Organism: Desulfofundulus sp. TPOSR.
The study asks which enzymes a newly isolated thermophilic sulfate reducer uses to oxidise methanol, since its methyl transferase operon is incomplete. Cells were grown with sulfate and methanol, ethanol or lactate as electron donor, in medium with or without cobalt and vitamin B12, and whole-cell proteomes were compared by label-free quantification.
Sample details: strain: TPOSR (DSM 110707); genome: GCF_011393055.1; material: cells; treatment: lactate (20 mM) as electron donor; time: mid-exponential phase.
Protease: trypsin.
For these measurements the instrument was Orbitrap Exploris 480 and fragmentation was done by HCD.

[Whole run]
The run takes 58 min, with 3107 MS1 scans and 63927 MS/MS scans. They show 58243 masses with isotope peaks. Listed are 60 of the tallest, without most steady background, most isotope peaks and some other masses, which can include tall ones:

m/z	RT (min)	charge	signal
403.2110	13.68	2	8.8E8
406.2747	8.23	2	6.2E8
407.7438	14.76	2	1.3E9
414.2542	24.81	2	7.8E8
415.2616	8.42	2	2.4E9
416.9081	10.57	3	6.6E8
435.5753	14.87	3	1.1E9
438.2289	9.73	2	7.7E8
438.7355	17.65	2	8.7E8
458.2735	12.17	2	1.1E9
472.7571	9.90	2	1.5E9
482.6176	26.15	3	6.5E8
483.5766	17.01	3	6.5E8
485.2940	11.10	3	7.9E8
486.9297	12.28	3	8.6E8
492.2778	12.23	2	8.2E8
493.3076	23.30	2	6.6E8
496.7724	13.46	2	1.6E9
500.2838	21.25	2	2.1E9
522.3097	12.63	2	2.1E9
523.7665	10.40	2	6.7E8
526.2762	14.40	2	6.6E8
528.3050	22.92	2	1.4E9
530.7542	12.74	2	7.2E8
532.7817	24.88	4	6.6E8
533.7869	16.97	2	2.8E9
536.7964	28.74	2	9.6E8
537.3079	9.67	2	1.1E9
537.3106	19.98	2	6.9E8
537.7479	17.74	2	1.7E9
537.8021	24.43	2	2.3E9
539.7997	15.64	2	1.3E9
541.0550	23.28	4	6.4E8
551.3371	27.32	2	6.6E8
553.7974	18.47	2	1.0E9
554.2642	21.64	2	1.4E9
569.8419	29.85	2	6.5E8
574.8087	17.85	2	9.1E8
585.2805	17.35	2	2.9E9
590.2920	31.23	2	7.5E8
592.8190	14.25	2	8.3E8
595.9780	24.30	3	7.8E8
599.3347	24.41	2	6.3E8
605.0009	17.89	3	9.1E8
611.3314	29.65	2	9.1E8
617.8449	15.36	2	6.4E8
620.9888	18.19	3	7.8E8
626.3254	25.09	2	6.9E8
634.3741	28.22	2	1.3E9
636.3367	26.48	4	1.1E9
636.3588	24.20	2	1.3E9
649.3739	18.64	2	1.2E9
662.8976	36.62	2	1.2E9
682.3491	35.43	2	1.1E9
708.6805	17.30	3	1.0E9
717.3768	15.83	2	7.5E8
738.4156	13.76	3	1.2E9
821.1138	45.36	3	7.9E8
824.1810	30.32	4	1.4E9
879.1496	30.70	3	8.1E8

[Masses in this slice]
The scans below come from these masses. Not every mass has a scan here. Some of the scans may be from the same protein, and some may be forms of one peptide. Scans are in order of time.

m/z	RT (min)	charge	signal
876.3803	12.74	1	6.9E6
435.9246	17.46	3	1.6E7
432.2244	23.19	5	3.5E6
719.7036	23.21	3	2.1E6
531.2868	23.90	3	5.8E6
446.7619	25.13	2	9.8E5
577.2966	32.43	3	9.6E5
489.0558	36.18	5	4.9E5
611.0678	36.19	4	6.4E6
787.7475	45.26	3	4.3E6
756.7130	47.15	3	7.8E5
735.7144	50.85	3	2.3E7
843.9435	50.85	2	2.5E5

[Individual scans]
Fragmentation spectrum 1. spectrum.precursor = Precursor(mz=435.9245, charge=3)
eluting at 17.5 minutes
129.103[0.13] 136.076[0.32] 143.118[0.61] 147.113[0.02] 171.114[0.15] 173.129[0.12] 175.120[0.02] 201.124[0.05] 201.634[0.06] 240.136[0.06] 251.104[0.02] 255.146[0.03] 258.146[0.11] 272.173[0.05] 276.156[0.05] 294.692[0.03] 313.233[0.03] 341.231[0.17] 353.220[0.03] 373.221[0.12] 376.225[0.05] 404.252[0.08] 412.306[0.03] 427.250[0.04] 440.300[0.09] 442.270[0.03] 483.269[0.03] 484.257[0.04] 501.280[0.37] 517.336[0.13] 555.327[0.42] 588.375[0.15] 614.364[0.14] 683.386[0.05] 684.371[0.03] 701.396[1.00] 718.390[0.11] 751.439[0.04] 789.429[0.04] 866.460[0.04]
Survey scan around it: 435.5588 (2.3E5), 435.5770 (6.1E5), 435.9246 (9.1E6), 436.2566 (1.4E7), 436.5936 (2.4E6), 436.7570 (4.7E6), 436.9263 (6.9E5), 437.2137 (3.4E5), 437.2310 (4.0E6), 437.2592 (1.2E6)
First choice: RALVDYALKEK - 99%
Protein: Arginine--tRNA ligase (argS, A0A1M6KBN1, Desulfofundulus thermosubterraneus)
Marked peaks: y1-H2O at 129.103 | Y immonium at 136.076 | y1 at 147.113 | y2-H2O at 258.146 | y2 at 276.156 | y5²⁺ at 294.692 | a3 at 313.233 | b3 at 341.231 | y6²⁺ at 376.225 | y3 at 404.252 | a4 at 412.306 | b4 at 440.300 | internal-ALKE at 442.270 | y8²⁺ at 483.269 | y4 at 517.336 | b5 at 555.327 | y5 at 588.375 | b6 at 718.390 | y6 at 751.439 | b7 at 789.429 | y7 at 866.460

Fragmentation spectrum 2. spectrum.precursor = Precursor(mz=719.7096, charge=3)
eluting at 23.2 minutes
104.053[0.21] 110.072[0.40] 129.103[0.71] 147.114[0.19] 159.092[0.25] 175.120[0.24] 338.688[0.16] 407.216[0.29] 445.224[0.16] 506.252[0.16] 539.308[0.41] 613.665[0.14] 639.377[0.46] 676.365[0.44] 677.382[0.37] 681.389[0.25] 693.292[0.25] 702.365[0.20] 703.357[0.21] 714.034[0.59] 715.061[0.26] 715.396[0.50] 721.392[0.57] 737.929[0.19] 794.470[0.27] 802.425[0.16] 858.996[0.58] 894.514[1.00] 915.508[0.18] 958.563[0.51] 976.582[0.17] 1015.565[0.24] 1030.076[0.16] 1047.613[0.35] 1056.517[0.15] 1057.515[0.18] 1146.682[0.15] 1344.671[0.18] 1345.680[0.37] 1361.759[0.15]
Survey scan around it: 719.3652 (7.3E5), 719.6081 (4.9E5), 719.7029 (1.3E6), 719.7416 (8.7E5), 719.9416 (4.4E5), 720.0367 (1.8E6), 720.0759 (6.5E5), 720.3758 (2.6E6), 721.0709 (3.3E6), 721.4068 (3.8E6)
First choice: GFDRVINIWGADHHGHVAR - 90%
Protein: Arginine--tRNA ligase (argS, A0A1M6KBN1, Desulfofundulus thermosubterraneus)
Marked peaks: H immonium at 110.072 | W immonium at 159.092 | y1 at 175.120 | y6²⁺ at 338.688 | y7²⁺ at 407.216 | y5 at 539.308 | y6 at 676.365 | p-NH3³⁺ at 714.034 | b7 at 802.425 | b8 at 915.508 | y10 at 1056.517 | y10 isotope at 1057.515 | b12 at 1344.671

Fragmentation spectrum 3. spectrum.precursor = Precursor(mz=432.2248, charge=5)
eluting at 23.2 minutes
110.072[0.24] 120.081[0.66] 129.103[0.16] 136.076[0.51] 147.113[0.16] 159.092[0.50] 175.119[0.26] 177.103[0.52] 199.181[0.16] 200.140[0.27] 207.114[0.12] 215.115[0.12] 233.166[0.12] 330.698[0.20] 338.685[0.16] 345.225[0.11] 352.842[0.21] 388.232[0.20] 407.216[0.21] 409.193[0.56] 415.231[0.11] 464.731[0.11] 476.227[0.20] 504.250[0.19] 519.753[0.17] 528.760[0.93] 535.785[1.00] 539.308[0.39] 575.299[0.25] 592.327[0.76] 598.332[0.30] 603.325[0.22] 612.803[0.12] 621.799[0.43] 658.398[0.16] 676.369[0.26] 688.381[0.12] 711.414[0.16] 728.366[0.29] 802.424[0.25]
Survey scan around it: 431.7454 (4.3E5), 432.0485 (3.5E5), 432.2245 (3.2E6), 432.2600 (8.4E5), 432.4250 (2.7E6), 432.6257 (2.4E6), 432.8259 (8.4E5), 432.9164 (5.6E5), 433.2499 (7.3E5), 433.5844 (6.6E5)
Same neutral mass as scan 2, at another charge and at about the same time. Shared peaks include scan 2's b7, y1, y5, y6, y6²⁺ and y7²⁺.
First choice: GFDRVINIWGADHHGHVAR - 99%
Protein: Arginine--tRNA ligase (argS, A0A1M6KBN1, Desulfofundulus thermosubterraneus)
Marked peaks: H immonium at 110.072 | F immonium at 120.081 | W immonium at 159.092 | y1 at 175.119 | a2 at 177.103 | y6²⁺ at 338.685 | y3 at 345.225 | y10³⁺ at 352.842 | y7²⁺ at 407.216 | y8²⁺ at 464.731 | b4 at 476.227 | y10-H2O²⁺ at 519.753 | y10²⁺ at 528.760 | y5 at 539.308 | b5 at 575.299 | y11²⁺ at 621.799 | y6 at 676.369 | b6 at 688.381 | b7 at 802.424

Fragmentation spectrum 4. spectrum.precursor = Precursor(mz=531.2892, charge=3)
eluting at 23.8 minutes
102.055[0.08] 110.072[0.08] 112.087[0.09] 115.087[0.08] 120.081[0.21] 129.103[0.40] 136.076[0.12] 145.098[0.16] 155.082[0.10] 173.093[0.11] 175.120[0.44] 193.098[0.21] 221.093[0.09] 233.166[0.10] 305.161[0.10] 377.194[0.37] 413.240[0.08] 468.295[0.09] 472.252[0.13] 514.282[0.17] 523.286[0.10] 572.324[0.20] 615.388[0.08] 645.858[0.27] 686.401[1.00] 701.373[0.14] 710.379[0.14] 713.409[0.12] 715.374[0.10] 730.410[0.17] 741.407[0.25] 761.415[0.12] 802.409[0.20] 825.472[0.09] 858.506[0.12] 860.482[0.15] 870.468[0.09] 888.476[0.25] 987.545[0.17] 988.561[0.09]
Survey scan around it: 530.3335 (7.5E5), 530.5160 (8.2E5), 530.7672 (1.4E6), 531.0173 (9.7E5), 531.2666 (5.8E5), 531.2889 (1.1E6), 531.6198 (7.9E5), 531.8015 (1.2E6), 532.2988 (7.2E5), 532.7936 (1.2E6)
First choice: ATEFGVEKDEVLVR - 90%
Protein: Arginine--tRNA ligase (argS, A0A1M6KBN1, Desulfofundulus thermosubterraneus)
Marked peaks: E immonium at 102.055 | R-NH3 immonium at 112.087 | F immonium at 120.081 | a2 at 145.098 | b2-H2O at 155.082 | b2 at 173.093 | y1 at 175.120 | y10²⁺ at 572.324 | y5 at 615.388 | y11²⁺ at 645.858 | y12-H2O²⁺ at 701.373 | y12²⁺ at 710.379 | y6 at 730.410 | y7 at 858.506 | y8 at 987.545

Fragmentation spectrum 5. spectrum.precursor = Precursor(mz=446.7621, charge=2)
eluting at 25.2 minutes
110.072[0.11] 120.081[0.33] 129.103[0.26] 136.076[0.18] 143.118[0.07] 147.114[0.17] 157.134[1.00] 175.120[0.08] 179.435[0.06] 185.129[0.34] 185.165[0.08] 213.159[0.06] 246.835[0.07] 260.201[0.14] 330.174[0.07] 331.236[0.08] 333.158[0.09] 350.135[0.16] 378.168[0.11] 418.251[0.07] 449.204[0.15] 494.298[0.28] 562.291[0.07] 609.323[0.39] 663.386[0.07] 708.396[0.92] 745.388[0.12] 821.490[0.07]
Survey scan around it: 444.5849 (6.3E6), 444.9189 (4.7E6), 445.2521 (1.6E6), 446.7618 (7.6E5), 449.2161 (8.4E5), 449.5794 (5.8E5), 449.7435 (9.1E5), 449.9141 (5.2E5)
First choice: ALVDYALK - 99%
Protein: Arginine--tRNA ligase (argS, A0A1M6KBN1, Desulfofundulus thermosubterraneus)
Marked peaks: y1-H2O at 129.103 | Y immonium at 136.076 | y1 at 147.114 | a2 at 157.134 | b2 at 185.129 | internal-LV-CO at 185.165 | internal-LV at 213.159 | y2 at 260.201 | y3 at 331.236 | internal-DYA at 350.135 | internal-VDY at 378.168 | internal-VDYA at 449.204 | y4 at 494.298 | b5 at 562.291 | y5 at 609.323 | y6 at 708.396 | y7 at 821.490

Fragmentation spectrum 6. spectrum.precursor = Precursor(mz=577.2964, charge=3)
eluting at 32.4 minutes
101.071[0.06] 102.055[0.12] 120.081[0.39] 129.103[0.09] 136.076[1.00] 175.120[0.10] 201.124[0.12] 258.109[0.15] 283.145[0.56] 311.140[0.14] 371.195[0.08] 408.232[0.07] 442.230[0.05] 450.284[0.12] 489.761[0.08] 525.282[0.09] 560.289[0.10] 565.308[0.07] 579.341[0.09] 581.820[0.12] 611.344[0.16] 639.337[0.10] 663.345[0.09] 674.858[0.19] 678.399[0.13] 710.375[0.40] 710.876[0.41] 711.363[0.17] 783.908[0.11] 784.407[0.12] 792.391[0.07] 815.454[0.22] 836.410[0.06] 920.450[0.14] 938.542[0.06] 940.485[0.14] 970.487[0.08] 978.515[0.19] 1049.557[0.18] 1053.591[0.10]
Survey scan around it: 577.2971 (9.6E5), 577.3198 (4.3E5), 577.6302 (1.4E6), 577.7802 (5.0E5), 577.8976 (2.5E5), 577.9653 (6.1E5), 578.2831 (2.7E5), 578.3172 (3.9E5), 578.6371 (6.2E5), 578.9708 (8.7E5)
First choice: YFAADIAYHLDKFR - 99%
Protein: Arginine--tRNA ligase (argS, A0A1M6KBN1, Desulfofundulus thermosubterraneus)
Marked peaks: F immonium at 120.081 | Y immonium at 136.076 | y1 at 175.120 | internal-AAD at 258.109 | a2 at 283.145 | b2 at 311.140 | internal-AADI at 371.195 | y6²⁺ at 408.232 | y3 at 450.284 | y7²⁺ at 489.761 | y8²⁺ at 525.282 | y4 at 565.308 | y9²⁺ at 581.820 | y10²⁺ at 639.337 | y11²⁺ at 674.858 | y5 at 678.399 | y12²⁺ at 710.375 | y12²⁺ isotope at 710.876 | y13²⁺ at 783.908 | y13²⁺ isotope at 784.407 | y6 at 815.454 | y7 at 978.515 | y8 at 1049.557

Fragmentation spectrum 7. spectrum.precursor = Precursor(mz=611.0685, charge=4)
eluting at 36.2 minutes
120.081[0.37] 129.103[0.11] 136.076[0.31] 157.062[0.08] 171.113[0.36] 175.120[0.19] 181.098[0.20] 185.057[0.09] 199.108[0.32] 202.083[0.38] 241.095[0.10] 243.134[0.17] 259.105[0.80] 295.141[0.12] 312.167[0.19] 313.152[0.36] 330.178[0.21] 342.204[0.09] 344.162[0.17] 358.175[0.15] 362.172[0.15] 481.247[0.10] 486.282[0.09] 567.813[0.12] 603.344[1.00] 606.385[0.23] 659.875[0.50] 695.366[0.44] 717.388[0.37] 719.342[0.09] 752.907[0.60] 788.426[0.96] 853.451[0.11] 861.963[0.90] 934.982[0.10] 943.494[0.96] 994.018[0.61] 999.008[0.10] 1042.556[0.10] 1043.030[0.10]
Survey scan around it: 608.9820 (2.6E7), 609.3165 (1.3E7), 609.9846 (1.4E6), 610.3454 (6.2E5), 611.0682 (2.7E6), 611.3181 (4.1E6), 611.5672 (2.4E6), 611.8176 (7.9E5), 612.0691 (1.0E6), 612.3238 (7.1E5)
First choice: SNGVPTYFAADIAYHLDKFRR - 99%
Protein: Arginine--tRNA ligase (argS, A0A1M6KBN1, Desulfofundulus thermosubterraneus)
Marked peaks: F immonium at 120.081 | Y immonium at 136.076 | internal-PT-CO at 171.113 | y1 at 175.120 | internal-PT-H2O at 181.098 | b2-NH3 at 185.057 | internal-PT at 199.108 | b2 at 202.083 | b3-H2O at 241.095 | b3 at 259.105 | a4 at 330.178 | internal-PTY-H2O at 344.162 | b4 at 358.175 | internal-PTY at 362.172 | y7²⁺ at 486.282 | y8²⁺ at 567.813 | y4 at 606.385 | y10²⁺ at 659.875 | y17³⁺ at 695.366 | y11²⁺ at 717.388 | b7 at 719.342 | y12²⁺ at 752.907 | y13²⁺ at 788.426 | y14-NH3²⁺ at 853.451 | y14²⁺ at 861.963 | y15-NH3²⁺ at 934.982 | y15²⁺ at 943.494 | y16²⁺ at 994.018

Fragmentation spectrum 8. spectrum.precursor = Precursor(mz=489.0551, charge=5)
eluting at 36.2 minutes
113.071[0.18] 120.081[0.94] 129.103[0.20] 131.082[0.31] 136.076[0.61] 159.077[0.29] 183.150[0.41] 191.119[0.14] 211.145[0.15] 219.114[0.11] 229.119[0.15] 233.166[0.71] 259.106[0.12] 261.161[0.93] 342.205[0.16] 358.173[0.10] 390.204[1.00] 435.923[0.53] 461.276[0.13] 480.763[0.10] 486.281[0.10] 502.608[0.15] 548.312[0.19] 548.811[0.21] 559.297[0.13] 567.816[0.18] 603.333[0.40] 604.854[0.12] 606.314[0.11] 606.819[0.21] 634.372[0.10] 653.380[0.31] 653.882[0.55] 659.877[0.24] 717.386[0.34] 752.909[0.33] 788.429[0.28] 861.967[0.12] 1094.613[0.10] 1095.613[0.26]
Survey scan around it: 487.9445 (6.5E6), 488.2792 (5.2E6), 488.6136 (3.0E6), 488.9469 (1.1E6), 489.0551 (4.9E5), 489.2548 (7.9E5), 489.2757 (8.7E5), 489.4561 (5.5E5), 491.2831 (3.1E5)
Same neutral mass as scan 7, in a different charge state and at about the same time. Recurring here: scan 7's b4, y7²⁺, y8²⁺, y10²⁺, y11²⁺, y12²⁺, y13²⁺ and y14²⁺.
First choice: SNGVPTYFAADIAYHLDKFRR - 99%
Protein: Arginine--tRNA ligase (argS, A0A1M6KBN1, Desulfofundulus thermosubterraneus)
Marked peaks: F immonium at 120.081 | Y immonium at 136.076 | b3 at 259.106 | b4 at 358.173 | y7²⁺ at 486.281 | y8-NH3²⁺ at 559.297 | y8²⁺ at 567.816 | y9²⁺ at 603.333 | y10²⁺ at 659.877 | y11²⁺ at 717.386 | y12²⁺ at 752.909 | y13²⁺ at 788.429 | y14²⁺ at 861.967

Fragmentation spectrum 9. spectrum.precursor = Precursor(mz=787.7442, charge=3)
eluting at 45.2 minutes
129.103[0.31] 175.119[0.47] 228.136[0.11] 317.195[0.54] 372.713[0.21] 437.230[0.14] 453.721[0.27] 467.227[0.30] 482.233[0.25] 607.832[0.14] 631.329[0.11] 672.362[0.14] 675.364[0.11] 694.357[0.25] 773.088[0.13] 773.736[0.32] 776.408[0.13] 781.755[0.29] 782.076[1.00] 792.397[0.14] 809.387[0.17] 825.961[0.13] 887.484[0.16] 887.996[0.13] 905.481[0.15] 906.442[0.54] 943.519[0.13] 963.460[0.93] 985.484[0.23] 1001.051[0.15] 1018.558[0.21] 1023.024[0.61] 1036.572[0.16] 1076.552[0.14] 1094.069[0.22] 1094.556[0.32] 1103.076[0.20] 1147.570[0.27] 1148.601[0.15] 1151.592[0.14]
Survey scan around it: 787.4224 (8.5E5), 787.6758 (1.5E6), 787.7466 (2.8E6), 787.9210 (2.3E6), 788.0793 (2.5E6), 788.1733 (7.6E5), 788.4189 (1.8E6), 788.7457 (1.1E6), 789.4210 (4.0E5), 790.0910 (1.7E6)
First choice: RSGQFVTLEELVEEVGRDAAR - 90%
Protein: Arginine--tRNA ligase (argS, A0A1M6KBN1, Desulfofundulus thermosubterraneus)
Marked peaks: y1 at 175.119 | y3 at 317.195 | y7²⁺ at 372.713 | y8²⁺ at 437.230 | y11²⁺ at 607.832 | y12²⁺ at 672.362 | b6 at 675.364 | b7 at 776.408 | p-H2O³⁺ at 781.755 | p-NH3³⁺ at 782.076 | y9-NH3 at 985.484 | b18²⁺ at 1023.024 | b20²⁺ at 1094.069 | y20-NH3²⁺ at 1094.556 | y20²⁺ at 1103.076 | b10 at 1147.570

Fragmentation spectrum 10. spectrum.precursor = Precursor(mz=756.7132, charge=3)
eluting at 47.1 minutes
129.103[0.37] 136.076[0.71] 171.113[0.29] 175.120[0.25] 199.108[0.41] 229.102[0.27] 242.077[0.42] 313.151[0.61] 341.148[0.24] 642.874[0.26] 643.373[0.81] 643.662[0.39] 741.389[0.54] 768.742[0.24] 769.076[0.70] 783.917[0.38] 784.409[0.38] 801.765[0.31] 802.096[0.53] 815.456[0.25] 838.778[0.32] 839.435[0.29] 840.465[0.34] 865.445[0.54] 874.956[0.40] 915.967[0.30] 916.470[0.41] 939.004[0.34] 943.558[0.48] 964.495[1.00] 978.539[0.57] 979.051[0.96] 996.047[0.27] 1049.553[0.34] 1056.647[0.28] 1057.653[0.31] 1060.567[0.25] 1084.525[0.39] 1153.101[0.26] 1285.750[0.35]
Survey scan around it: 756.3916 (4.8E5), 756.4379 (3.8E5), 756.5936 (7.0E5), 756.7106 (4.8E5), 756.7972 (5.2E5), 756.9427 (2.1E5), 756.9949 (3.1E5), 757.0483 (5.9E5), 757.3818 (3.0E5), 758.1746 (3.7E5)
First choice: SN[-17.0265]GVPTYFAADIAYHLDKFR - 40%
Protein: Arginine--tRNA ligase (argS, A0A1M6KBN1, Desulfofundulus thermosubterraneus), if the peptide is right
Marked peaks: Y immonium at 136.076 | y1 at 175.120 | b3 at 242.077 | a4 at 313.151 | b4 at 341.148 | y13²⁺ at 783.917 | y6 at 815.456 | y14²⁺ at 865.445 | y15²⁺ at 915.967 | y15²⁺ isotope at 916.470 | y16²⁺ at 964.495 | y8 at 1049.553

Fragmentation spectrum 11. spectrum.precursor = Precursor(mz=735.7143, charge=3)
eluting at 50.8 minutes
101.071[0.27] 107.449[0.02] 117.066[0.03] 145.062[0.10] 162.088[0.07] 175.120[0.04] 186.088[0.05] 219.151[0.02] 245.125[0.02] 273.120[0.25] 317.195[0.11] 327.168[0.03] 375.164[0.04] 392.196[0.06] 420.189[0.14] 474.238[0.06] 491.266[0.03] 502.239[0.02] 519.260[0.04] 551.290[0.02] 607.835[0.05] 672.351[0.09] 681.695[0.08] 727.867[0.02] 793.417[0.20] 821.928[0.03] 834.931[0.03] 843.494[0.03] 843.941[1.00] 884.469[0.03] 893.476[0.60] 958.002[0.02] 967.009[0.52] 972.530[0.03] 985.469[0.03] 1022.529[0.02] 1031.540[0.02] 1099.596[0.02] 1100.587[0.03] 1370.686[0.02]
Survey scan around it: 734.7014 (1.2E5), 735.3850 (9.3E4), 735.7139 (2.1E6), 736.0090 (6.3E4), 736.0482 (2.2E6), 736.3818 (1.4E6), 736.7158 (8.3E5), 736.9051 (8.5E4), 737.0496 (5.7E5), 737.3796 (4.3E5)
Against scan 9, this peptide measures about 156.09 Da lighter. Recurring here: that scan's y1, y3, y11²⁺ and y12²⁺.
First choice: SGQFVTLEELVEEVGRDAAR - 99%
Protein: Arginine--tRNA ligase (argS, A0A1M6KBN1, Desulfofundulus thermosubterraneus)
Marked peaks: Q immonium at 101.071 | a2 at 117.066 | b2 at 145.062 | y1 at 175.120 | internal-GQ at 186.088 | a3 at 245.125 | b3 at 273.120 | y3 at 317.195 | a4 at 392.196 | b4 at 420.189 | a5 at 491.266 | b5 at 519.260 | y10²⁺ at 551.290 | y11²⁺ at 607.835 | y12²⁺ at 672.351 | y13-H2O²⁺ at 727.867 | y14²⁺ at 793.417 | y15-H2O²⁺ at 834.931 | y15²⁺ at 843.941 | y16-H2O²⁺ at 884.469 | y16²⁺ at 893.476 | y17-H2O²⁺ at 958.002 | y17²⁺ at 967.009 | y9-NH3 at 985.469 | y18-NH3²⁺ at 1022.529

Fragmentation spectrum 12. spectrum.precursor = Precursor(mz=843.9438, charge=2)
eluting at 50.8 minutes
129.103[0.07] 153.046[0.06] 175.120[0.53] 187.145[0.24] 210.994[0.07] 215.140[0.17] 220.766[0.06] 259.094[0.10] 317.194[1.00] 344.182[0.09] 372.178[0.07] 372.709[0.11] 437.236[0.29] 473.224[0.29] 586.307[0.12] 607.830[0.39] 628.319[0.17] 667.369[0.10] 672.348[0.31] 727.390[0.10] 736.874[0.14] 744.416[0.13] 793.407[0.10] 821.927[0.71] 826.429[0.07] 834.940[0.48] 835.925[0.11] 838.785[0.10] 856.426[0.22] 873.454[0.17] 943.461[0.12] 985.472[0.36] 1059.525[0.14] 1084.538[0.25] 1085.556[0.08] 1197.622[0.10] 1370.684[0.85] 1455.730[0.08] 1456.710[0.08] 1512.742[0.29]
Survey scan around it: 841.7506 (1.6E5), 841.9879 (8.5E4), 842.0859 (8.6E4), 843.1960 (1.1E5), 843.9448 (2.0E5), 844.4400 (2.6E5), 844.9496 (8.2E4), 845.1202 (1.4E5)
Against scan 11, this peptide measures about 518.25 Da lighter. The two peak together, so the shorter may have broken off the longer in the ion source. Recurring here: scan 11's y1, y3, y11²⁺, y12²⁺ and y14²⁺.
First choice: TLEELVEEVGRDAAR - 99%
Protein: Arginine--tRNA ligase (argS, A0A1M6KBN1, Desulfofundulus thermosubterraneus)
Marked peaks: y1 at 175.120 | a2 at 187.145 | b2 at 215.140 | internal-EE at 259.094 | y3 at 317.194 | b3 at 344.182 | internal-LEE at 372.178 | y7²⁺ at 372.709 | y8²⁺ at 437.236 | b4 at 473.224 | b5 at 586.307 | y11²⁺ at 607.830 | b6-H2O at 667.369 | y12²⁺ at 672.348 | y7-NH3 at 727.390 | y13²⁺ at 736.874 | y7 at 744.416 | y14²⁺ at 793.407 | p-H2O²⁺ at 834.940 | y8-NH3 at 856.426 | y8 at 873.454 | b8 at 943.461 | y9-NH3 at 985.472 | y10-NH3 at 1084.538 | y11-NH3 at 1197.622 | b12 at 1370.684 | y13-NH3 at 1455.730 | b14 at 1512.742

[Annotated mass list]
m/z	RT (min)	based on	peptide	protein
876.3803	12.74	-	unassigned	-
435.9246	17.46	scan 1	RALVDYALKEK	argS
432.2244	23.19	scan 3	GFDRVINIWGADHHGHVAR	argS
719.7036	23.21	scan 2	GFDRVINIWGADHHGHVAR	argS
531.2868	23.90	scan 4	ATEFGVEKDEVLVR	argS
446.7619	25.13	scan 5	ALVDYALK	argS
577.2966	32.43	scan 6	YFAADIAYHLDKFR	argS
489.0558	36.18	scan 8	SNGVPTYFAADIAYHLDKFRR	argS
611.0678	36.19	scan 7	SNGVPTYFAADIAYHLDKFRR	argS
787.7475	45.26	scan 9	RSGQFVTLEELVEEVGRDAAR	argS
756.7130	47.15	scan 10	SN[-17.0265]GVPTYFAADIAYHLDKFR (only a guess)	argS, if the peptide is right
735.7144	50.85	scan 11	SGQFVTLEELVEEVGRDAAR	argS
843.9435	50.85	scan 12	TLEELVEEVGRDAAR	argS

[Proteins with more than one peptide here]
- Scans 1, 2, 3, 4, 5, 6, 7, 8, 9, 11 and 12: 9 peptides of Arginine--tRNA ligase (argS, A0A1M6KBN1, Desulfofundulus thermosubterraneus). These scans cover residues 236-246, 300-353 and 390-410 of its 558 residues. Scan 10 may belong here too.